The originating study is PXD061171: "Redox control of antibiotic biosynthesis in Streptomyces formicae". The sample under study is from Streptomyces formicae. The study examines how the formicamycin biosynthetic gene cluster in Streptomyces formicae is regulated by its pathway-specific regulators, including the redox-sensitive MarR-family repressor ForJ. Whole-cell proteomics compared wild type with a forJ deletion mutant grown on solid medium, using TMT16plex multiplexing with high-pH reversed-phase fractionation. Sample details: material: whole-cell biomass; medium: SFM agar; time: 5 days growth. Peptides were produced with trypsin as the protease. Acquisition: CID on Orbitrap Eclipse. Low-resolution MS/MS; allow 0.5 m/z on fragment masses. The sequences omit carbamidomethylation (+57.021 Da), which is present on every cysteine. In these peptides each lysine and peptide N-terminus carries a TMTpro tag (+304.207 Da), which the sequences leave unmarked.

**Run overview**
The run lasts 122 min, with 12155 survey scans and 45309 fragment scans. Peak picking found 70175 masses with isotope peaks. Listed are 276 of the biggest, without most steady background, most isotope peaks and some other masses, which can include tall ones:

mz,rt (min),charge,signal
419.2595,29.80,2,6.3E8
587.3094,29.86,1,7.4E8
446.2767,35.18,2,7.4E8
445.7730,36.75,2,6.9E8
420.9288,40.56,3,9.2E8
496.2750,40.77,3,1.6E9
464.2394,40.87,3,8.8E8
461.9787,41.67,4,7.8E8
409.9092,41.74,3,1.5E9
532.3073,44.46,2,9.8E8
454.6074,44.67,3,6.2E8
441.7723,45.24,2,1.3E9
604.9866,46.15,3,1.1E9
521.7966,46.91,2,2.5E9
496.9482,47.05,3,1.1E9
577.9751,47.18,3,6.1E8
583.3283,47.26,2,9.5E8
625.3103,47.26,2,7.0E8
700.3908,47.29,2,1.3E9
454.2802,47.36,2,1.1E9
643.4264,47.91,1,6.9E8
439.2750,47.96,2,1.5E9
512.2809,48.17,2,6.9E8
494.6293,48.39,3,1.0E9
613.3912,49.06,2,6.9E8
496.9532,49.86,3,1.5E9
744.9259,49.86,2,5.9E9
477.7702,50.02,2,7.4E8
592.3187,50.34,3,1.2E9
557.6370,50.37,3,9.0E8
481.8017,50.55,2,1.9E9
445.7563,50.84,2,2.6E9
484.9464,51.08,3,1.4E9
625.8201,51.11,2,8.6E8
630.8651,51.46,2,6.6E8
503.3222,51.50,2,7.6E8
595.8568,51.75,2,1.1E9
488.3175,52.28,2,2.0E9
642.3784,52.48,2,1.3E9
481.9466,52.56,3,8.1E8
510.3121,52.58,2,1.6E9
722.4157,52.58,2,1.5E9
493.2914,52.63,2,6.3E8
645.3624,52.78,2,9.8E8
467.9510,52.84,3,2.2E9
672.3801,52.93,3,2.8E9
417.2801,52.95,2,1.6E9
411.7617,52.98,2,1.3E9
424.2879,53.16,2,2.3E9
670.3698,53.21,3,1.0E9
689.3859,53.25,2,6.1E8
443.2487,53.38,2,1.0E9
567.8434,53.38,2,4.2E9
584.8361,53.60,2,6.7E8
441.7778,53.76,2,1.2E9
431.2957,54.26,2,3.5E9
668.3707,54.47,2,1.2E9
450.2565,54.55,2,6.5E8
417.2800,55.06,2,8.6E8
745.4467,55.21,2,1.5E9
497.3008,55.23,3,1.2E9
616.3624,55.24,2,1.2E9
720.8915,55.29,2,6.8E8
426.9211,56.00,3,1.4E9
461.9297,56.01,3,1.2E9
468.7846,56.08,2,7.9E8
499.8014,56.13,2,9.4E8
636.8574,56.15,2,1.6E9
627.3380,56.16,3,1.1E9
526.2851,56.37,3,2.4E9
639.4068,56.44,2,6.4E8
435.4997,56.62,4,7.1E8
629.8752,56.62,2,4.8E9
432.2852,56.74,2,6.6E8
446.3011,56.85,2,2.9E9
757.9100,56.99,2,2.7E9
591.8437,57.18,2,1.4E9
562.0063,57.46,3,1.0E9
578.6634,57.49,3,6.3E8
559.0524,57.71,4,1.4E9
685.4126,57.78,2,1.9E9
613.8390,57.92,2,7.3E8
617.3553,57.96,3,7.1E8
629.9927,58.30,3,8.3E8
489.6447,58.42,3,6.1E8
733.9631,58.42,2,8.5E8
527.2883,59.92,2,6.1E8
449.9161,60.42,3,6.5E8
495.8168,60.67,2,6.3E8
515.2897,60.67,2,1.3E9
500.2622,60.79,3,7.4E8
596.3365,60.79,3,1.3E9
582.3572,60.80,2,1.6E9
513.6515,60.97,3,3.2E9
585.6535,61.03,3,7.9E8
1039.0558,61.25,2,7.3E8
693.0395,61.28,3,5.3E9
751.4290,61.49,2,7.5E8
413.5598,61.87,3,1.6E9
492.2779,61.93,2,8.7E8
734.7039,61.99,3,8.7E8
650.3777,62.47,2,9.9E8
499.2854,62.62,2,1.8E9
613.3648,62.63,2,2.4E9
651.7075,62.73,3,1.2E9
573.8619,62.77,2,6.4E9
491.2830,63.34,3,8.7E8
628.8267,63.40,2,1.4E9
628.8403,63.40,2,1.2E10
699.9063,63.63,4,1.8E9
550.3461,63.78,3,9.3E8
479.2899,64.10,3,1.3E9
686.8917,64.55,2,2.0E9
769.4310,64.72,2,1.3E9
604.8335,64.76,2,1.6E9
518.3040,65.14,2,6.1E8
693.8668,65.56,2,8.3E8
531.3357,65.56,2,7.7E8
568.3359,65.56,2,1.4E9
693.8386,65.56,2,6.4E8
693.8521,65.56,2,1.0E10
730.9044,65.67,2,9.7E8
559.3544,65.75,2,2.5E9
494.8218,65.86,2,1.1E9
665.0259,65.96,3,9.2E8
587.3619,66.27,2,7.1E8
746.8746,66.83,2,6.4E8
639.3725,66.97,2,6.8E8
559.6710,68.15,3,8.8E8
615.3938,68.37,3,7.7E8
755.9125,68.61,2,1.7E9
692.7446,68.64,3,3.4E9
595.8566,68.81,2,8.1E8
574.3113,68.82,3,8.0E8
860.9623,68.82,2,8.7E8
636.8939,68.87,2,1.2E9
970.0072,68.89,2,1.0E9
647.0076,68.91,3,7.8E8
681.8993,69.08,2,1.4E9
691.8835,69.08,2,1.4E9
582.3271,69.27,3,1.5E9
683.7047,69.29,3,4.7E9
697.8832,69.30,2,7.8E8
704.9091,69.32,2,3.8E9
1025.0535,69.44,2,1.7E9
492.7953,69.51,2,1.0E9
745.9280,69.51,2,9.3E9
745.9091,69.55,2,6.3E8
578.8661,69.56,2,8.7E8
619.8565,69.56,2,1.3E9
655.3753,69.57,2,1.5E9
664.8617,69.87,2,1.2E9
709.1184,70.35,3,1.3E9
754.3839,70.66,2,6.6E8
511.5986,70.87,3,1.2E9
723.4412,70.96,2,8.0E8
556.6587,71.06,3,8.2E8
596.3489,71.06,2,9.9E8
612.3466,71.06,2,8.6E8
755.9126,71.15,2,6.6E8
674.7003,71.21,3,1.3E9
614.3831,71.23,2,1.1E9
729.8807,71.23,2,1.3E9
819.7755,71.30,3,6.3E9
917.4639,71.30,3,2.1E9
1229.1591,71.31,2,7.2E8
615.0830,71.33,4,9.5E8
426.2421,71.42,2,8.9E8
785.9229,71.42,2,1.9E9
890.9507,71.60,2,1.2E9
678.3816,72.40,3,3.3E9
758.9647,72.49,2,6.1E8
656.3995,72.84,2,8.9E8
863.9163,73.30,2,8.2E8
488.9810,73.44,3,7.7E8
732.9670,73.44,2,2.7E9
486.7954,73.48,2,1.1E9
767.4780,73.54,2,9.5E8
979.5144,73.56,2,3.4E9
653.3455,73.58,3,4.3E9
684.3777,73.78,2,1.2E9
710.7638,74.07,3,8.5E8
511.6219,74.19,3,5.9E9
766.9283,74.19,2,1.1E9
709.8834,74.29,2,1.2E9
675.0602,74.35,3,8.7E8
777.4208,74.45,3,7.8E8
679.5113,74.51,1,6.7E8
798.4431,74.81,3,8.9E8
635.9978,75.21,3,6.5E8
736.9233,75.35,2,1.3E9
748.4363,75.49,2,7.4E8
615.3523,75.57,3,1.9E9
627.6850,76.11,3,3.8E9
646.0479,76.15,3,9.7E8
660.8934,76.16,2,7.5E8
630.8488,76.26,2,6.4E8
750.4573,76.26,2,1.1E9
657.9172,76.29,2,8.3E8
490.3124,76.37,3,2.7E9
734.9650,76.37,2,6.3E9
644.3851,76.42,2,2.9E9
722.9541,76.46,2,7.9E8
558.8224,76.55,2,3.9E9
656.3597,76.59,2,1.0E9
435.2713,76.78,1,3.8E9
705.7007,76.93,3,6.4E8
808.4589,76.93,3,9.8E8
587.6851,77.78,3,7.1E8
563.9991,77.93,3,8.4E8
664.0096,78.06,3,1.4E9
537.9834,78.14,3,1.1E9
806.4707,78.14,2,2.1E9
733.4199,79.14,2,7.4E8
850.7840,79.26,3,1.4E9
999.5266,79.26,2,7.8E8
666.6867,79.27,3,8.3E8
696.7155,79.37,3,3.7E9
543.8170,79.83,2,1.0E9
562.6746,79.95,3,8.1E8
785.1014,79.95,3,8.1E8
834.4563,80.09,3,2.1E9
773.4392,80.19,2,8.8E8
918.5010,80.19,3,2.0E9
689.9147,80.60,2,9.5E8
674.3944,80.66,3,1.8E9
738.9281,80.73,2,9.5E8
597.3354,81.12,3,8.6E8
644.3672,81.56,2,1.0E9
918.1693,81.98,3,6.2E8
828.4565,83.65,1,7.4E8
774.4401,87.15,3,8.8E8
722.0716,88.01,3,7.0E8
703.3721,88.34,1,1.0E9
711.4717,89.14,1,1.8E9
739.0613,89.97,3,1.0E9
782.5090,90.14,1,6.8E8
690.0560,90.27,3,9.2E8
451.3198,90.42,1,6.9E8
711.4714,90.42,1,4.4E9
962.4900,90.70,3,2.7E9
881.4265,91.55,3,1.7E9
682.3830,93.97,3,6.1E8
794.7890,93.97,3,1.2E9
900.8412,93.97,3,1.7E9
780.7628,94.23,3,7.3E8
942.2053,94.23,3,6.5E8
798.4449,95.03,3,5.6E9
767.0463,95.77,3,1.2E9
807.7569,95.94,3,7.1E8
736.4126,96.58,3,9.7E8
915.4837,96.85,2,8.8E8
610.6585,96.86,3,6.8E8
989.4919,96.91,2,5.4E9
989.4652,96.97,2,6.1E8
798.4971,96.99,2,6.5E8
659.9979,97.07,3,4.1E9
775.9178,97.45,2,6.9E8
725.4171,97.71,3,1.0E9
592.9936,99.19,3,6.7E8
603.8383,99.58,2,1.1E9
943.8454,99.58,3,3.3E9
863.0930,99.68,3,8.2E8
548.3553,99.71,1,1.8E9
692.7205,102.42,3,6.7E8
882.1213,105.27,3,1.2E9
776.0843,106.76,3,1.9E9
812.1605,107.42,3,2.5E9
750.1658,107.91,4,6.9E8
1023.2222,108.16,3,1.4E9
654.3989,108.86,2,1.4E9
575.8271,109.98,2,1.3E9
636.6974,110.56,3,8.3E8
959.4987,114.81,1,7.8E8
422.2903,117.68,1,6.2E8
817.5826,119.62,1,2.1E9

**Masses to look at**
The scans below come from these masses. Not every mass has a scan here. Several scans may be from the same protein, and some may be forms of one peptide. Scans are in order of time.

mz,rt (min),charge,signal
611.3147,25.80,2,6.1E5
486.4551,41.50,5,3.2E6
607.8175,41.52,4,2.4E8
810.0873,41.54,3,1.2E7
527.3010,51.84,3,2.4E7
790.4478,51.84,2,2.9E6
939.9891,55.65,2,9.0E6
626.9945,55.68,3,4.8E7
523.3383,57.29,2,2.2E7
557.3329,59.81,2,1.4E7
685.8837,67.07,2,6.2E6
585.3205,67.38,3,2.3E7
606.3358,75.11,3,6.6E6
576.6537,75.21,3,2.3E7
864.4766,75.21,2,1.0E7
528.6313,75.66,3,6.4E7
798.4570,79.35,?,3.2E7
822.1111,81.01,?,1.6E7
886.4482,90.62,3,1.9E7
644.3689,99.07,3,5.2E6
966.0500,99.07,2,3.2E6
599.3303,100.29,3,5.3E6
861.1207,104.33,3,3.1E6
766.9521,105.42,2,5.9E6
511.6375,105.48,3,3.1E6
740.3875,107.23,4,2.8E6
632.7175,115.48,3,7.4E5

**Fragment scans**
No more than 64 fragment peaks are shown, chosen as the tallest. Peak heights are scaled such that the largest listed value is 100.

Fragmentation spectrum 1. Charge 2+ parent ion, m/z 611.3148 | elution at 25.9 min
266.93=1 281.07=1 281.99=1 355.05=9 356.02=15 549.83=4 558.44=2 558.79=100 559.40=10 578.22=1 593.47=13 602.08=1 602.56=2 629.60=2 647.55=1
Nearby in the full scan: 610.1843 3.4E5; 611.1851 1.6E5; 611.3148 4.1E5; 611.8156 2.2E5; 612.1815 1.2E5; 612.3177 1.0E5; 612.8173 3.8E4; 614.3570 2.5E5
Putative peptide: none found

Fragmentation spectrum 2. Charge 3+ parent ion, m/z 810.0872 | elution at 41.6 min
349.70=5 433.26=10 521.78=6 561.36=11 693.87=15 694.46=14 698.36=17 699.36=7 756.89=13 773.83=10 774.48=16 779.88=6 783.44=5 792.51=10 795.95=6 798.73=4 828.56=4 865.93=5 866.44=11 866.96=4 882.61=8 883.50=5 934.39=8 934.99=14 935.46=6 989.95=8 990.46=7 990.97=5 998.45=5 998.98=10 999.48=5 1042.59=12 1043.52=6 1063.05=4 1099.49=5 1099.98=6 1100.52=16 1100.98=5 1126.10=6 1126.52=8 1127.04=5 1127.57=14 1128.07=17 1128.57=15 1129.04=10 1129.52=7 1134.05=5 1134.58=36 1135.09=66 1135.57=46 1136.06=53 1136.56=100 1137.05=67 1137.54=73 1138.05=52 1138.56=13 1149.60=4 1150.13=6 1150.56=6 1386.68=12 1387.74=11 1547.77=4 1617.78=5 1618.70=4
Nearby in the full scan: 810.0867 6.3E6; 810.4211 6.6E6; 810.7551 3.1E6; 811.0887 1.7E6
Putative peptide: QQHIACPSCGTYNKR (probable, 90%)
From: 50S ribosomal protein L32 (rpmF, A0ABY3WIK4)
Explained peaks:
- b_3++, 349.70
- b_1, 433.26
- b_2, 561.36
- y_9++ or b_9++, 693.87
- b_3, 698.36
- b_3 13C, 699.36
- y_10++, 773.83
- a_4, 783.44
- y_12++, 865.93
- b_5, 882.61
- b_5 13C, 883.50
- y_13++, 934.39
- y_14++, 998.98
- y_6 or b_6, 1042.59
- b_14++, 1127.57
- y_9 or b_9, 1386.68
- y_11, 1617.78
- y_11 13C, 1618.70

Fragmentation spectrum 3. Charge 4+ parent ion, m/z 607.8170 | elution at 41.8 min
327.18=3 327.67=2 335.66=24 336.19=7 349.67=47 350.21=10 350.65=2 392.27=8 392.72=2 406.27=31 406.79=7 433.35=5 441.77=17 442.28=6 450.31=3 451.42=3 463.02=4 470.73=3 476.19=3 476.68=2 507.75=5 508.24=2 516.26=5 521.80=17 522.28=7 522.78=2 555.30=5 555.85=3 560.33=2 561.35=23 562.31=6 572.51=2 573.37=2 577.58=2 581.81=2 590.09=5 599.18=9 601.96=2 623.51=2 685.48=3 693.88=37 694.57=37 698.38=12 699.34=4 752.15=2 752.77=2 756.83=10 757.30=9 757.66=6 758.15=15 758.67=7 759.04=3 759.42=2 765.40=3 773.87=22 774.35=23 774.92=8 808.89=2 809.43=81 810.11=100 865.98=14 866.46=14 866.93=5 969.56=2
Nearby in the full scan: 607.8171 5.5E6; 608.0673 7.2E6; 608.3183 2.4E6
The same neutral mass as scan 2, at another charge and at about the same time. Recurring here: scan 2's b_1, b_2, b_3, b_3++ and y_12++.
Putative peptide: QQHIACPSCGTYNKR (secure, 99%)
From: 50S ribosomal protein L32 (rpmF, A0ABY3WIK4)
Explained peaks:
- b_3++, 349.67
- b_4++, 406.27
- b_1, 433.35
- b_5++, 441.77
- b_6++ or y_6++, 521.80
- b_2, 561.35
- b_2 13C, 562.31
- y_7++, 601.96
- y_9++ or b_9++, 693.88
- b_3, 698.38
- b_3 13C, 699.34
- y_10++, 774.35
- y_11++, 809.43
- y_12++, 865.98

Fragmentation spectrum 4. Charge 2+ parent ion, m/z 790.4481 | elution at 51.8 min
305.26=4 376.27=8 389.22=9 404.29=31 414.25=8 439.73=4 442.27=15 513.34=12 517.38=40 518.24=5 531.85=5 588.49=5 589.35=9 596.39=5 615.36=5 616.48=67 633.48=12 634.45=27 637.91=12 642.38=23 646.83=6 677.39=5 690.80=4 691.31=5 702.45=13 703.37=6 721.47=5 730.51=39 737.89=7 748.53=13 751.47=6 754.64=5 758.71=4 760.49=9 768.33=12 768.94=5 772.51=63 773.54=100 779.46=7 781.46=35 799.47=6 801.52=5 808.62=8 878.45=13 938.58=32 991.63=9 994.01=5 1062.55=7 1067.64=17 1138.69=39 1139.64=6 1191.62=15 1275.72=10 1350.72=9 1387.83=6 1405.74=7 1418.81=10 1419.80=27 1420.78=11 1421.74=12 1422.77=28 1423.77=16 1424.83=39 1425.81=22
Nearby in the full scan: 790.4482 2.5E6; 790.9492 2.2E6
Putative peptide: HAEHVLAETLR (secure, 99%)
From: L-fuco-beta-pyranose dehydrogenase (KY5_4577c, A0A291QDR6)
Explained peaks:
- y_3, 389.22
- a_1, 414.25
- b_5++, 439.73
- b_1, 442.27
- b_2, 513.34
- b_7++, 531.85
- y_5, 589.35
- b_8++, 596.39
- b_3, 642.38
- y_6, 702.45
- y_6 13C, 703.37
- a_4, 751.47
- b_4, 779.46
- prec-H2O++, 781.46
- y_7, 801.52
- b_5, 878.45
- y_8, 938.58
- b_6, 991.63
- b_7, 1062.55
- y_9, 1067.64
- y_10, 1138.69
- y_10 13C, 1139.64
- b_8, 1191.62
- b_10-H2O, 1387.83
- b_10, 1405.74

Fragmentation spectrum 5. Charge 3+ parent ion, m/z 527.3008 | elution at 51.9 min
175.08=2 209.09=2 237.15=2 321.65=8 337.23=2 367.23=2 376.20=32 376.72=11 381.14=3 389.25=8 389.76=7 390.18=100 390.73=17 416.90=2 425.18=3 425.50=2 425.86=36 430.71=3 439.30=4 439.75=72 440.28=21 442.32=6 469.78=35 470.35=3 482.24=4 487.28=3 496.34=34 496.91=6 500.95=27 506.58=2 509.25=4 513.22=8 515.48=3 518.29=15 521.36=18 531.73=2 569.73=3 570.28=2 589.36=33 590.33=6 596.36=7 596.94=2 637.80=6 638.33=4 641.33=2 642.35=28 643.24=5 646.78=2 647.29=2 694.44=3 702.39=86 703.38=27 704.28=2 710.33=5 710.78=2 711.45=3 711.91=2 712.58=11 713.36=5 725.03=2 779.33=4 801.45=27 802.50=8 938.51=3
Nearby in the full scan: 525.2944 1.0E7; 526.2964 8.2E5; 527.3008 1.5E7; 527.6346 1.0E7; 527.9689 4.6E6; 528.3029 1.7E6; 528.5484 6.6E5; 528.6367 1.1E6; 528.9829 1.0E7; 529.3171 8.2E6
Same neutral mass as scan 4, in a different charge state and at about the same time. Shared peaks include that scan's b_4, b_5++, b_8++, y_3, y_5, y_6, y_7 and y_8.
Putative peptide: HAEHVLAETLR (secure, 99%)
From: L-fuco-beta-pyranose dehydrogenase (KY5_4577c, A0A291QDR6)
Explained peaks:
- y_1, 175.08
- b_3++, 321.65
- y_3, 389.25
- b_4++, 390.18
- b_5-H2O++, 430.71
- b_5++, 439.75
- b_1, 442.32
- y_8++, 469.78
- b_6-H2O++, 487.28
- b_6++, 496.34
- b_2, 513.22
- y_4, 518.29
- prec-H2O+++, 521.36
- y_10++, 569.73
- y_5, 589.36
- y_5 13C, 590.33
- b_8++, 596.36
- b_9-H2O++, 637.80
- b_3, 642.35
- b_3 13C, 643.24
- b_9++, 646.78
- y_6, 702.39
- b_4, 779.33
- y_7, 801.45
- y_7 13C, 802.50
- y_8, 938.51

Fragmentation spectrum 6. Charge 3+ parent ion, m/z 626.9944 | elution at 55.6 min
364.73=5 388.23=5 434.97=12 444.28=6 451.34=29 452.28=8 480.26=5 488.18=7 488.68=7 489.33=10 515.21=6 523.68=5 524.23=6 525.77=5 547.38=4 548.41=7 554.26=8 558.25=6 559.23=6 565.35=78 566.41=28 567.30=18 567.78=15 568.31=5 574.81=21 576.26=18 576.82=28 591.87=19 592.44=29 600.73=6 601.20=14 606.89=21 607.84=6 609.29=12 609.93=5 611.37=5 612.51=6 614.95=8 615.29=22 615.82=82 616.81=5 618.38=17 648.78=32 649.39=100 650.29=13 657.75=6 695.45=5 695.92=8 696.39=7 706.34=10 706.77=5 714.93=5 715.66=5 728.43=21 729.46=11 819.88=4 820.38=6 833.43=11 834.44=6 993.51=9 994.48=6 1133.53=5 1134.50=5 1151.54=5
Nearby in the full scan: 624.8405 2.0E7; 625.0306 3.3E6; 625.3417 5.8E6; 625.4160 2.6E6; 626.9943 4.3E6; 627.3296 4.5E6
Putative peptide: IACPSCGTYNK (secure, 99%)
From: 50S ribosomal protein L32 (rpmF, A0ABY3WIK4)
Explained peaks:
- y_5-H2O++, 434.97
- y_1, 451.34
- y_1 13C, 452.28
- b_2, 489.33
- y_6++, 523.68
- b_7++, 525.77
- y_2-H2O, 547.38
- y_2, 565.35
- y_2 13C, 566.41
- b_8++, 576.26
- y_8-H2O++, 606.89
- y_8++, 615.82
- b_9-H2O++, 648.78
- b_3, 649.39
- b_3 13C, 650.29
- y_9++, 695.92
- b_10++, 714.93
- y_3, 728.43
- y_3 13C, 729.46
- b_5, 833.43
- b_5 13C, 834.44
- b_6, 993.51
- b_6 13C, 994.48
- b_8, 1151.54

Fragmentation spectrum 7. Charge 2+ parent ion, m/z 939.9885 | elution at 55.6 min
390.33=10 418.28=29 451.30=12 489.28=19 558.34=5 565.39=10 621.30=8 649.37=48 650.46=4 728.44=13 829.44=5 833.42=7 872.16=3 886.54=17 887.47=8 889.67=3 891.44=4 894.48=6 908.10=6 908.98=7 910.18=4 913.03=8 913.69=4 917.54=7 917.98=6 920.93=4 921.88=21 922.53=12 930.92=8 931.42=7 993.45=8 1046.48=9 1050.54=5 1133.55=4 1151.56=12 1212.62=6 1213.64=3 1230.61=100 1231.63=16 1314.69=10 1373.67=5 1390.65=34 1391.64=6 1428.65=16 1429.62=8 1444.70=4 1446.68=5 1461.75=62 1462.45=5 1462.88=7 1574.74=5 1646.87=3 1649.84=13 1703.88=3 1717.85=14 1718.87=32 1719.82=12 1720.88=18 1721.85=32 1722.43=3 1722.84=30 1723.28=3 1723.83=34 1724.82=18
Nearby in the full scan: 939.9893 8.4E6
The same neutral mass as scan 6, in a different charge state and at about the same time. Shared peaks include that scan's b_2, b_3, b_5, b_6, b_8, y_1 and y_2.
Putative peptide: IACPSCGTYNK (secure, 99%)
From: 50S ribosomal protein L32 (rpmF, A0ABY3WIK4)
Explained peaks:
- a_1, 390.33
- b_1, 418.28
- y_1, 451.30
- b_2, 489.28
- y_7-H2O++, 558.34
- y_2, 565.39
- a_3, 621.30
- b_3, 649.37
- b_3 13C, 650.46
- y_3 or b_4-H2O, 728.44
- y_4, 829.44
- b_5, 833.42
- y_5, 886.54
- y_5 13C, 887.47
- prec-H2O++, 930.92
- b_6, 993.45
- y_6, 1046.48
- b_7, 1050.54
- b_8, 1151.56
- y_8-H2O, 1212.62
- y_8, 1230.61
- y_8 13C, 1231.63
- b_9, 1314.69
- y_9-NH3, 1373.67
- y_9, 1390.65
- y_9 13C, 1391.64
- b_10, 1428.65
- b_10 13C, 1429.62
- y_10-NH3, 1444.70
- y_10, 1461.75

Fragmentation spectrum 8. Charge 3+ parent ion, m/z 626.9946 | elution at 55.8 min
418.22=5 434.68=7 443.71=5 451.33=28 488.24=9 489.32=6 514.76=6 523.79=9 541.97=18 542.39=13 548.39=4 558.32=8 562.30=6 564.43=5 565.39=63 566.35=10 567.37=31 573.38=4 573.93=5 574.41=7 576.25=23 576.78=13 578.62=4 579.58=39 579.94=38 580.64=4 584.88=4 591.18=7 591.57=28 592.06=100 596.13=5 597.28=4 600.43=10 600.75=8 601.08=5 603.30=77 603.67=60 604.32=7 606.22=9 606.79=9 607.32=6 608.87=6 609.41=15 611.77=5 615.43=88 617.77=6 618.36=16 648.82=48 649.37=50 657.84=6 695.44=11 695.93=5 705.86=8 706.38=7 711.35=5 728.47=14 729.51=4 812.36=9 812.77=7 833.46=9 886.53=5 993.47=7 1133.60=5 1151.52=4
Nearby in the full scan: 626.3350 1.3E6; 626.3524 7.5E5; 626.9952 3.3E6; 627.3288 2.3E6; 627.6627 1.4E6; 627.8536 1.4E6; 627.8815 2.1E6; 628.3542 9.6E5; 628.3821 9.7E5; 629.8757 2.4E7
Same neutral mass as scan 7, in a different charge state and at about the same time. Recurring here: that scan's b_1, b_3, b_5, b_6, b_8, y_1, y_2 and y_5.
Putative peptide: IACPSCGTYNK (secure, 99%)
From: 50S ribosomal protein L32 (rpmF, A0ABY3WIK4)
Explained peaks:
- b_1, 418.22
- y_5++, 443.71
- y_1, 451.33
- b_6-H2O++, 488.24
- y_6++, 523.79
- y_2-NH3, 548.39
- y_7-H2O++, 558.32
- y_2, 565.39
- y_2 13C, 566.35
- y_7++, 567.37
- b_8++, 576.25
- y_8-H2O++, 606.79
- b_9-H2O++, 648.82
- b_3, 649.37
- b_9++, 657.84
- y_9++, 695.93
- y_3, 728.47
- y_3 13C, 729.51
- y_4-NH3, 812.36
- b_5, 833.46
- y_5, 886.53
- b_6, 993.47
- b_8, 1151.52

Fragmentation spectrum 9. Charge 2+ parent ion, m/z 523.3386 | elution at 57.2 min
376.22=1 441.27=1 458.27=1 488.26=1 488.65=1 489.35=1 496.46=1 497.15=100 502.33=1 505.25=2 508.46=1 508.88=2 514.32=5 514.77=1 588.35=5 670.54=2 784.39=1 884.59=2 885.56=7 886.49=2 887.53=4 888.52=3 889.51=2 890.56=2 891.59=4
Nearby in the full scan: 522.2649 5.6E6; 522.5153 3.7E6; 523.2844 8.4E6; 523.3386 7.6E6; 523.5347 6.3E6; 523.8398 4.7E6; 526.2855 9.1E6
Putative peptide: ALVPVSR (probable, 90%)
From: Diacylglycerol O-acyltransferase (KY5_7376, A0A291QLP0)
Explained peaks:
- prec-H2O++, 514.32
- b_3, 588.35

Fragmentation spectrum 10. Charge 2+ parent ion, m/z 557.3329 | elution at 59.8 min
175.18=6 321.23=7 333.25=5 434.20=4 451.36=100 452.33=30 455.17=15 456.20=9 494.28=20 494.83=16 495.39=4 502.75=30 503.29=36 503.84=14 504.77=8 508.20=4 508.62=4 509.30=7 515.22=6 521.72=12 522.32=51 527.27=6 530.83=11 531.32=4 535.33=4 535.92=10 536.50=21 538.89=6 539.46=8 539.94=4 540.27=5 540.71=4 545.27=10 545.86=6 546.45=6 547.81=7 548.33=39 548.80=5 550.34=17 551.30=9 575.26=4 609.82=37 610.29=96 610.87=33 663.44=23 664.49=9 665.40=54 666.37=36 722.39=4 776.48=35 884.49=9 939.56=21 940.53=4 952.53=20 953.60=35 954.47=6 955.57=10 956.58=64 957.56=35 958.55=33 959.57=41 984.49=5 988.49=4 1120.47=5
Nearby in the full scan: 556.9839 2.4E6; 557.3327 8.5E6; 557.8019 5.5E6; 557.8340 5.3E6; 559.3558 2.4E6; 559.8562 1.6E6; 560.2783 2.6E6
Putative peptide: SSLALYR (probable, 95%)
From: DNA polymerase III subunit gamma/tau (dnaX, A0ABY3WTU4)
Explained peaks:
- y_1, 175.18
- y_2-NH3, 321.23
- y_3-NH3, 434.20
- y_3 or a_2, 451.36
- y_4, 522.32
- prec-H2O++, 548.33
- b_4, 663.44
- b_4 13C, 664.49
- y_6, 722.39
- b_5, 776.48
- b_6, 939.56
- b_6 13C, 940.53

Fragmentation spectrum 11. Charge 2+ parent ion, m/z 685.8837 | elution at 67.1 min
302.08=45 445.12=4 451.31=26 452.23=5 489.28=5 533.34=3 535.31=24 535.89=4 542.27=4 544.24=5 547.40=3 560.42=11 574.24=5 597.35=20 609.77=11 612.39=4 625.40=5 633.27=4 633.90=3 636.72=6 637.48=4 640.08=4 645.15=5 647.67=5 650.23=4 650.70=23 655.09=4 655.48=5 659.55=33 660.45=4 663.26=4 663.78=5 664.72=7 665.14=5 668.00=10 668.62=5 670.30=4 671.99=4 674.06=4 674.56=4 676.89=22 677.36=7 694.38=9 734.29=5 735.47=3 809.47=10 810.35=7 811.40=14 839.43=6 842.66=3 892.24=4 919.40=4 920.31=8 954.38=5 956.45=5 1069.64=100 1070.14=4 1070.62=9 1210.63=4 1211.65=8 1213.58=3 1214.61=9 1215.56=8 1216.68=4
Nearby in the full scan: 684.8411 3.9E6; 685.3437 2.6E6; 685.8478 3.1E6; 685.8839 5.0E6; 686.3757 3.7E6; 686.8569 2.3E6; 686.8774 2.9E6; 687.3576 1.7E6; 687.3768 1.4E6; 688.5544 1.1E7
Putative peptide: unidentified

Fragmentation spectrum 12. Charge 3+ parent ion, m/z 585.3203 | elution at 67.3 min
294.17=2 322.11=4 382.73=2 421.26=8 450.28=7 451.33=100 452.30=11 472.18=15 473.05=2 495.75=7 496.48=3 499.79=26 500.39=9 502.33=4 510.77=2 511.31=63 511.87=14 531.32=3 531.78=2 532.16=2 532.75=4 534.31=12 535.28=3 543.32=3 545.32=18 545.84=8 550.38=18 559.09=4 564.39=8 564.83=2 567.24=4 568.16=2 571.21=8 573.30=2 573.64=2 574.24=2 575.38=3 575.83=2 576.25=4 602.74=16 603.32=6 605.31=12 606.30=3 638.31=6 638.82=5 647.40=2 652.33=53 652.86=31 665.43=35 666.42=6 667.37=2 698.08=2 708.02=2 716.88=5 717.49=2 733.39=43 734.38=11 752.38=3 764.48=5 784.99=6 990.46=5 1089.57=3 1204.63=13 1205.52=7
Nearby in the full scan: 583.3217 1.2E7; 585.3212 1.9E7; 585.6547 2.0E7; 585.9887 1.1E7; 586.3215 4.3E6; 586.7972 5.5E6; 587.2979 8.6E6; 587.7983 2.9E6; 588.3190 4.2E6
Putative peptide: unassigned

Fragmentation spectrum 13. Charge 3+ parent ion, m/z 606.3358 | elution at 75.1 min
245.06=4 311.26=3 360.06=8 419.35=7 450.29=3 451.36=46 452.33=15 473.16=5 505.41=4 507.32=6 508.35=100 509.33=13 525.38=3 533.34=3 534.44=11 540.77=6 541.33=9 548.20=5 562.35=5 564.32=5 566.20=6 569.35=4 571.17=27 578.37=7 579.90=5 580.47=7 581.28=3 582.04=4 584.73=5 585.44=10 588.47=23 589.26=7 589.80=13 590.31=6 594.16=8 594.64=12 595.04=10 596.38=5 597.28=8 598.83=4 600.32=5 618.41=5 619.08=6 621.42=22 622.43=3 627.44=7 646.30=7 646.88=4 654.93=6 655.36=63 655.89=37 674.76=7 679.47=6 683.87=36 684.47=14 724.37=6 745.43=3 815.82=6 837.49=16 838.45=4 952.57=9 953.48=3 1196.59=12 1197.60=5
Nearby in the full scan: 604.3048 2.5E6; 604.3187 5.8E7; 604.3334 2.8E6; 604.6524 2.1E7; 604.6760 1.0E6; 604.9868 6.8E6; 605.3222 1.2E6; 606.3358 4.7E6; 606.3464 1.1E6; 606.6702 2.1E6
Putative peptide: unassigned

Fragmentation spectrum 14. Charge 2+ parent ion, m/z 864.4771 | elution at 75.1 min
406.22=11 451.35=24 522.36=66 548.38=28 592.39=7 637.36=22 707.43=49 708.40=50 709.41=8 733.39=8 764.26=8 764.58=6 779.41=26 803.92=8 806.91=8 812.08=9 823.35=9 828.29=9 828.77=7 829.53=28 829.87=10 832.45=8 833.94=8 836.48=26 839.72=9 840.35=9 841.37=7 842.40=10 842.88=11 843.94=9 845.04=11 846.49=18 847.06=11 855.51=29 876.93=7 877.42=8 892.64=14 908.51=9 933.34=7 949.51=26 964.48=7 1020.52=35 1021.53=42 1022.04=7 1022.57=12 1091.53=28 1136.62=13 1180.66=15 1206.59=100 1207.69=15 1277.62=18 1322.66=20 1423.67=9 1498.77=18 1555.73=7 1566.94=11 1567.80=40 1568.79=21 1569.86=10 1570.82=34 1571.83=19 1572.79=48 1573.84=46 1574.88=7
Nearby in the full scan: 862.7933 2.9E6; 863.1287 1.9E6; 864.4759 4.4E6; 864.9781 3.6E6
Putative peptide: TWDELAADAK (secure, 99%)
From: Putative secreted solute-binding protein (KY5_6176, A0A291QI87)
Explained peaks:
- b_1, 406.22
- y_1, 451.35
- y_2, 522.36
- b_2, 592.39
- y_3, 637.36
- b_3, 707.43
- y_4, 708.40
- y_4 13C, 709.41
- y_5, 779.41
- b_4, 836.48
- prec-H2O++, 855.51
- y_6, 892.64
- b_5, 949.51
- b_6, 1020.52
- y_7, 1021.53
- b_7, 1091.53
- y_8, 1136.62
- b_8, 1206.59
- b_8 13C, 1207.69
- b_9, 1277.62
- y_9, 1322.66

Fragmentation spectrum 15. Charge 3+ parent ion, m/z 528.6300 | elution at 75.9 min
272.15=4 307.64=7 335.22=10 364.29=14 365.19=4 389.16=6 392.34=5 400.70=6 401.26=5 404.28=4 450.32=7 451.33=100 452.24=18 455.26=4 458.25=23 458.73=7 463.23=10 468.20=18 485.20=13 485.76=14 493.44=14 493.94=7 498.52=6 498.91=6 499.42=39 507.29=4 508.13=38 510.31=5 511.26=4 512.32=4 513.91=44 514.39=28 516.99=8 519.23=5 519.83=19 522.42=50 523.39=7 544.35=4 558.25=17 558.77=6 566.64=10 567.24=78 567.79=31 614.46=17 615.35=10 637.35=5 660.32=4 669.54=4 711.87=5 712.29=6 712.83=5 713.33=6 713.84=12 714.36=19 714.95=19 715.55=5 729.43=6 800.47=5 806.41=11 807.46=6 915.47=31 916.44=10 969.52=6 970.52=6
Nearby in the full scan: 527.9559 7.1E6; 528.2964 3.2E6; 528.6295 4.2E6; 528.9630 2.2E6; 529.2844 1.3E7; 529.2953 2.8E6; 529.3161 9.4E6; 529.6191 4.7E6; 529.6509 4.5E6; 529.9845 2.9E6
Putative peptide: YFNADFAK (secure, 99%)
From: Substrate-binding region of ABC-type glycine betaine transport system (KY5_4924, A0A291QE94)
Explained peaks:
- y_3++, 335.22
- y_1, 451.33
- y_1 13C, 452.24
- b_5++, 458.25
- b_1, 468.20
- y_6++, 485.76
- y_2, 522.42
- y_2 13C, 523.39
- b_7-H2O++, 558.25
- b_7++, 567.24
- y_3, 669.54
- b_3, 729.43
- b_4, 800.47
- b_5, 915.47
- b_5 13C, 916.44
- y_6, 969.52

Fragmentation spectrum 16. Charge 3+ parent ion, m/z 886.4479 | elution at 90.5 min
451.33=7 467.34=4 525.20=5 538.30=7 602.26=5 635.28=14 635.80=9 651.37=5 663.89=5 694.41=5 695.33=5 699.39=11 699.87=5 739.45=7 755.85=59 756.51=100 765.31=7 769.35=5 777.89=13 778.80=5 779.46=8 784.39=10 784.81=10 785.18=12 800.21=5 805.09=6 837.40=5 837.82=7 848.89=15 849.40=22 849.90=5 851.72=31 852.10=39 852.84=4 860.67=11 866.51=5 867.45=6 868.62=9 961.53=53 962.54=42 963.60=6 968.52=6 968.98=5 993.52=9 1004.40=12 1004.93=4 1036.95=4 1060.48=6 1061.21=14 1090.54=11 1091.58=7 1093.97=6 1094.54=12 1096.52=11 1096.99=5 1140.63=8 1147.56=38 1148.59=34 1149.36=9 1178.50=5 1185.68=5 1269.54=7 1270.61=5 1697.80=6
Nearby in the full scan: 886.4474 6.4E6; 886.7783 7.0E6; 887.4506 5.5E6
Putative peptide: YEAAQCLEQLGEPAAALAEYR (secure, 99%)
From: non-specific serine/threonine protein kinase (KY5_3300c, A0A291Q9T1)
Explained peaks:
- y_3, 467.34
- y_4, 538.30
- b_8++, 635.28
- y_5, 651.37
- b_9++, 699.39
- b_4, 739.45
- b_10++, 755.85
- b_11++, 784.81
- b_12++, 848.89
- b_5, 867.45
- y_9, 961.53
- b_15++, 968.52
- b_16++, 1004.40
- b_17++, 1060.48
- y_10, 1090.54
- y_10 13C, 1091.58
- b_18++, 1096.52
- b_7, 1140.63
- y_11, 1147.56
- y_11 13C, 1148.59
- b_8, 1269.54
- b_8 13C, 1270.61

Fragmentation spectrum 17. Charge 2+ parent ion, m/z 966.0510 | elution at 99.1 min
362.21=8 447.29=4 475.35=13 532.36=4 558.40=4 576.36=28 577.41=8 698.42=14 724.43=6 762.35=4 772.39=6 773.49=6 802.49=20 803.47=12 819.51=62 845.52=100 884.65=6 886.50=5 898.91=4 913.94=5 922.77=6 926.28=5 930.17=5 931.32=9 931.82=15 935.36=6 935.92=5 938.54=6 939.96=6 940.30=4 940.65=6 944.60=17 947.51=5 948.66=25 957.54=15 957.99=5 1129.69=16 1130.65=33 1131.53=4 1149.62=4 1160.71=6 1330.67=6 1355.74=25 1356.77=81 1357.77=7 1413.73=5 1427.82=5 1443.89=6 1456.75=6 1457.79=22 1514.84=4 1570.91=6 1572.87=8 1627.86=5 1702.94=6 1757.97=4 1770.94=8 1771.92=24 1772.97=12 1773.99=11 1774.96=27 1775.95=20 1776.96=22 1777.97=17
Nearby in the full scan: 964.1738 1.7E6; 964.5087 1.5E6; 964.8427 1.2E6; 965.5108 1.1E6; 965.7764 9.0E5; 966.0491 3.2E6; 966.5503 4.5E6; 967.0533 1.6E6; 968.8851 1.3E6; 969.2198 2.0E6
Putative peptide: GLTPEPFLGLIEANR (probable, 90%)
From: Phytoene synthase (KY5_7133, A0A291QKC6)
Explained peaks:
- b_1, 362.21
- a_2, 447.29
- b_2, 475.35
- b_3-H2O, 558.40
- b_3, 576.36
- b_3 13C, 577.41
- y_6-NH3, 698.42
- y_7, 772.39
- b_5, 802.49
- b_5 13C, 803.47
- y_10, 1129.69
- y_12, 1355.74
- y_13, 1456.75

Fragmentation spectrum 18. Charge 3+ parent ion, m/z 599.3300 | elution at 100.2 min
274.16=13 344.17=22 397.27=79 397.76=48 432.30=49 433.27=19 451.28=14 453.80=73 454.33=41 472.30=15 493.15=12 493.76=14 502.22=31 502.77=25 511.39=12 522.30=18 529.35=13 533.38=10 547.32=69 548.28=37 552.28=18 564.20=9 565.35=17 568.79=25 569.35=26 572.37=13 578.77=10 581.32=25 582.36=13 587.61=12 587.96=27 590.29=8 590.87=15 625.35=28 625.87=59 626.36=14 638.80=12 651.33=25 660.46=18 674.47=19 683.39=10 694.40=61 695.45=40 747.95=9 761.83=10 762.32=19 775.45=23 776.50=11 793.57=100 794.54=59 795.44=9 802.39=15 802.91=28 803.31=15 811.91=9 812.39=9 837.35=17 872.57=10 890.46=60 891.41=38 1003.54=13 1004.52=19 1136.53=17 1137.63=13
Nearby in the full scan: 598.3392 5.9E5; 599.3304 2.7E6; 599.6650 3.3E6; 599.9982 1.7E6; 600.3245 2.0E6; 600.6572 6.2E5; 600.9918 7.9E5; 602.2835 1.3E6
Putative peptide: FEIVLDDLDGTVR (secure, 99%)
From: Uncharacterized protein (KY5_4624, A0A291QDF6)
Explained peaks:
- y_2 or y_5++, 274.16
- y_4, 432.30
- y_4 13C, 433.27
- y_9++, 502.22
- b_6++, 511.39
- y_5-H2O, 529.35
- y_5, 547.32
- y_10++, 552.28
- b_7++, 568.79
- b_2, 581.32
- b_8++, 625.35
- y_6, 660.46
- b_3, 694.40
- y_7, 775.45
- y_7 13C, 776.50
- b_4, 793.57
- b_4 13C, 794.54
- y_8, 890.46
- y_8 13C, 891.41
- y_9, 1003.54

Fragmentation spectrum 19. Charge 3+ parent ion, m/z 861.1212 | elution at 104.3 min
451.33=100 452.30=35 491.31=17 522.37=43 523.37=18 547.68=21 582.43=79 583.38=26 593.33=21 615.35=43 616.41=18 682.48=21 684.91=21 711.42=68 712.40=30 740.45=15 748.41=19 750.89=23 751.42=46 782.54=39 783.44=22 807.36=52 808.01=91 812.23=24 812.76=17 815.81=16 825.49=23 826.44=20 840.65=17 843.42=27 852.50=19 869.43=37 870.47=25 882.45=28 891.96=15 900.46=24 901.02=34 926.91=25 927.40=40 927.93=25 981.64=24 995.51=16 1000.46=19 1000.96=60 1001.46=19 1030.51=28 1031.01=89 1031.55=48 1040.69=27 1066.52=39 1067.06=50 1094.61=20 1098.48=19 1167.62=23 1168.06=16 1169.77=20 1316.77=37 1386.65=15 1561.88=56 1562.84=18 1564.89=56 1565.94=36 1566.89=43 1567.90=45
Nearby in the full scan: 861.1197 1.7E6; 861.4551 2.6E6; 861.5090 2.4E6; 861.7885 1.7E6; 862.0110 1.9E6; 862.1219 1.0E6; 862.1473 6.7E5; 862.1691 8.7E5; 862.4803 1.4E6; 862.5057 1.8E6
Putative peptide: FYPLGDTTWDLVSAEMK (secure, 99%)
From: Putative secreted solute-binding protein (KY5_6176, A0A291QI87)
Explained peaks:
- y_1, 451.33
- y_2, 582.43
- y_2 13C, 583.38
- b_2, 615.35
- b_2 13C, 616.41
- y_3, 711.42
- b_10++, 750.89
- y_4, 782.54
- y_4 13C, 783.44
- b_11++, 807.36
- b_4, 825.49
- y_5-NH3, 852.50
- y_5, 869.43
- y_5 13C, 870.47
- b_5, 882.45
- b_13++, 900.46
- b_15++, 1000.96
- b_16++, 1066.52
- b_7, 1098.48

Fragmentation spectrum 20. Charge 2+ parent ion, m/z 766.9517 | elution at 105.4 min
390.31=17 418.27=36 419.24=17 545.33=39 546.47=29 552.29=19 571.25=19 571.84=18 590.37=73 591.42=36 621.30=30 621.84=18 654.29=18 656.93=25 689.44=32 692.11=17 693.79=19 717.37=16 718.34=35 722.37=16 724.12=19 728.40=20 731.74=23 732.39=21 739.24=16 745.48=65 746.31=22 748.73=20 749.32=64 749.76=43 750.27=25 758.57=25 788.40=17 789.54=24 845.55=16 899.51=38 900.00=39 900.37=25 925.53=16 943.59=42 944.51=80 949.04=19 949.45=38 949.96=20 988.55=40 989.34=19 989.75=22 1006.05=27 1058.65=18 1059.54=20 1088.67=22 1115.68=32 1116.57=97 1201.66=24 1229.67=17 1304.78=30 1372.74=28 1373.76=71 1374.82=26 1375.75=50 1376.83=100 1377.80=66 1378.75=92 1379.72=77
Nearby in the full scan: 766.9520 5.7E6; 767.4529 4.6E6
Putative peptide: LGDVVAEVLTGR (secure, 99%)
From: Transcriptional regulator, GntR family (KY5_1533c, A0A291Q4A6)
Explained peaks:
- a_1, 390.31
- b_1, 418.27
- y_5, 545.33
- b_3, 590.37
- b_3 13C, 591.42
- b_4, 689.44
- y_7-NH3, 728.40
- y_7, 745.48
- y_7 13C, 746.31
- b_5, 788.40
- y_9-H2O, 925.53
- y_9, 943.59
- b_7, 988.55
- y_10, 1058.65
- y_11, 1115.68

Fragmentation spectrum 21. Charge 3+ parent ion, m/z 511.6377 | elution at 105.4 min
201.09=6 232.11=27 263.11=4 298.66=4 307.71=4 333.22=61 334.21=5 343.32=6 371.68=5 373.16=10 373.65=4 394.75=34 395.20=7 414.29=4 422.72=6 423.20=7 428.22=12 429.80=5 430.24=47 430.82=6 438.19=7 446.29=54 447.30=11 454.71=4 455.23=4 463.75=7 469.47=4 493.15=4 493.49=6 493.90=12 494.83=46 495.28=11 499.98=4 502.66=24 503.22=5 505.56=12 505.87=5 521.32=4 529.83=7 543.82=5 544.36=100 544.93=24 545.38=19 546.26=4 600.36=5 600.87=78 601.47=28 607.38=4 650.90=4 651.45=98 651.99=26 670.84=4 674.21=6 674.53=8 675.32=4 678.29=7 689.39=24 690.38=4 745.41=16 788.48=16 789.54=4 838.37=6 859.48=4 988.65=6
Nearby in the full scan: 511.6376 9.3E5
Same neutral mass as scan 20, in a different charge state and at about the same time. Shared peaks include scan 20's b_4, b_5, b_7, y_5 and y_7.
Putative peptide: LGDVVAEVLTGR (secure, 99%)
From: Transcriptional regulator, GntR family (KY5_1533c, A0A291Q4A6)
Explained peaks:
- y_2, 232.11
- y_3, 333.22
- y_7++, 373.16
- b_5++, 394.75
- y_8++, 422.72
- y_4-H2O, 428.22
- b_6++, 430.24
- y_4, 446.29
- b_7++, 494.83
- prec-H2O+++, 505.56
- y_10++, 529.83
- b_8++, 544.36
- y_5, 545.38
- y_5 13C, 546.26
- b_9++, 600.87
- b_10++, 651.45
- y_6, 674.53
- b_4, 689.39
- b_4 13C, 690.38
- y_7, 745.41
- b_5, 788.48
- b_5 13C, 789.54
- b_6, 859.48
- b_7, 988.65

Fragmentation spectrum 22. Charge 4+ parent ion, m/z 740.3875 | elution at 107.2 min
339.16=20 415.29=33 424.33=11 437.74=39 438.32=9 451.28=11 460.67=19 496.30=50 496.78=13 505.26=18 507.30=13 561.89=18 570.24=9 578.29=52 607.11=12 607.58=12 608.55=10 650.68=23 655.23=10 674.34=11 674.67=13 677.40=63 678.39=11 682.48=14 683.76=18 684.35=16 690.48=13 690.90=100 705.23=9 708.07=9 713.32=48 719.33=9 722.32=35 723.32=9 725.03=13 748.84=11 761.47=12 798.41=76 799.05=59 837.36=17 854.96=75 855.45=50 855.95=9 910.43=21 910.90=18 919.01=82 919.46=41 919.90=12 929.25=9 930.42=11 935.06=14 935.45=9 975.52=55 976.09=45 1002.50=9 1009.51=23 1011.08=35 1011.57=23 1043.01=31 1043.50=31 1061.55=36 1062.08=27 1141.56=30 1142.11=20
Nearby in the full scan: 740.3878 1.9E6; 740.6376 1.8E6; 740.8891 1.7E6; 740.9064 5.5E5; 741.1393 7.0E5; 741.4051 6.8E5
Putative peptide: SDAVCTALQIVEHLQDVSEDLRR (secure, 99%)
From: Phytoene synthase (KY5_7133, A0A291QKC6)
Explained peaks:
- y_7++, 437.74
- b_2, 507.30
- b_3, 578.29
- y_17+++, 674.67
- b_4, 677.40
- b_4 13C, 678.39
- y_11++, 684.35
- y_12++, 748.84
- y_13++, 798.41
- b_5, 837.36
- y_14++, 854.96
- y_15++, 919.01
- y_16++, 975.52
- b_7, 1009.51
- y_17++, 1011.08
- b_16++, 1043.50
- y_18++, 1061.55
- y_19++, 1141.56

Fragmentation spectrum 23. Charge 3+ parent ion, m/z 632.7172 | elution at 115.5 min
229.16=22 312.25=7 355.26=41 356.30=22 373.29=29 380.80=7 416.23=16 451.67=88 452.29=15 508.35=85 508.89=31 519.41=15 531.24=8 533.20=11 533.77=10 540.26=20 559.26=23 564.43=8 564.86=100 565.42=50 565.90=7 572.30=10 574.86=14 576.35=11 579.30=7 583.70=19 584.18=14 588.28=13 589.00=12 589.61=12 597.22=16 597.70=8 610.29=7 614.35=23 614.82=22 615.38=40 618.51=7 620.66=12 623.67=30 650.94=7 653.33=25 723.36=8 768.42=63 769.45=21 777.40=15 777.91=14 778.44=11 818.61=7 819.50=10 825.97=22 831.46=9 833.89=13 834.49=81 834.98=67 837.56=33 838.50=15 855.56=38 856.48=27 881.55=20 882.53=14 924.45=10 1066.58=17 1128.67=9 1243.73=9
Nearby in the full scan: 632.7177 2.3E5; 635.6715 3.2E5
Putative peptide: ALTLGAALLDPVDLPL (probable, 90%)
From: Diacylglycerol O-acyltransferase (KY5_7376, A0A291QLP0)
Explained peaks:
- y_2, 229.16
- b_5++, 380.80
- b_8++, 508.35
- b_9++, 564.86
- b_3-H2O, 572.30
- y_6, 653.33
- y_7, 768.42
- y_7 13C, 769.45
- b_13++, 777.91
- b_6, 831.46
- b_14++, 834.49
- y_8, 881.55
- y_8 13C, 882.53
- b_9, 1128.67
- b_10, 1243.73

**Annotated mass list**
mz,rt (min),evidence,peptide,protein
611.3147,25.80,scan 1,not assigned,-
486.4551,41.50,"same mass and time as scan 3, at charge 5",QQHIACPSCGTYNKR,rpmF
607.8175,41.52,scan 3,QQHIACPSCGTYNKR,rpmF
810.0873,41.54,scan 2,QQHIACPSCGTYNKR,rpmF
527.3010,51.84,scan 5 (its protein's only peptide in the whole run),HAEHVLAETLR,L-fuco-beta-pyranose dehydrogenase (A0A291QDR6) (rests on one peptide)
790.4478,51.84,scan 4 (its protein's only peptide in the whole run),HAEHVLAETLR,L-fuco-beta-pyranose dehydrogenase (A0A291QDR6) (rests on one peptide)
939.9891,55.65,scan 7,IACPSCGTYNK,rpmF
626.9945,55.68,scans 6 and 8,IACPSCGTYNK,rpmF
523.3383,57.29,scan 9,ALVPVSR,Diacylglycerol O-acyltransferase (A0A291QLP0)
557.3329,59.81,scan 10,SSLALYR,dnaX
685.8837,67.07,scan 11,not assigned,-
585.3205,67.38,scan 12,not assigned,-
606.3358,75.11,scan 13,not assigned,-
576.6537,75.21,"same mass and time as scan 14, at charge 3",TWDELAADAK,Putative secreted solute-binding protein (A0A291QI87)
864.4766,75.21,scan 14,TWDELAADAK,Putative secreted solute-binding protein (A0A291QI87)
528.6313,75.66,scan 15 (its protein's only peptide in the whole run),YFNADFAK,Substrate-binding region of ABC-type glycine betaine transport system (A0A291QE94) (rests on one peptide)
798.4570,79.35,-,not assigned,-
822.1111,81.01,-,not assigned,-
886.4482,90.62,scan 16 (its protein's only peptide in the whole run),YEAAQCLEQLGEPAAALAEYR,non-specific serine/threonine protein kinase (A0A291Q9T1) (rests on one peptide)
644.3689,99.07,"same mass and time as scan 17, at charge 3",GLTPEPFLGLIEANR,Phytoene synthase (A0A291QKC6)
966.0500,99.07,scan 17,GLTPEPFLGLIEANR,Phytoene synthase (A0A291QKC6)
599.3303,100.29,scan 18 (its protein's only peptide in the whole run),FEIVLDDLDGTVR,Uncharacterized protein (A0A291QDF6) (rests on one peptide)
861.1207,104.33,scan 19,FYPLGDTTWDLVSAEMK,Putative secreted solute-binding protein (A0A291QI87)
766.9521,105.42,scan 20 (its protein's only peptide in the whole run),LGDVVAEVLTGR,"Transcriptional regulator, GntR family (A0A291Q4A6) (rests on one peptide)"
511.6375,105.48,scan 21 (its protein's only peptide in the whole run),LGDVVAEVLTGR,"Transcriptional regulator, GntR family (A0A291Q4A6) (rests on one peptide)"
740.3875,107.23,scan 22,SDAVCTALQIVEHLQDVSEDLRR,Phytoene synthase (A0A291QKC6)
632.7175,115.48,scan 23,ALTLGAALLDPVDLPL,Diacylglycerol O-acyltransferase (A0A291QLP0)

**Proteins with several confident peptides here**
- Scans 2, 3, 6, 7 and 8: 2 peptides of 50S ribosomal protein L32 (rpmF, A0ABY3WIK4). These scans cover residues 38-52 of its 57 residues.
- Scans 9 and 23: 2 peptides of Diacylglycerol O-acyltransferase (KY5_7376, A0A291QLP0). These scans cover residues 119-134 and 250-256 of its 428 residues.
- Scans 14 and 19: 2 peptides of Putative secreted solute-binding protein (KY5_6176, A0A291QI87). These scans cover residues 169-178 and 374-390 of its 420 residues.
- Scans 17 and 22: 2 peptides of Phytoene synthase (KY5_7133, A0A291QKC6). These scans cover residues 111-125 and 169-191 of its 298 residues.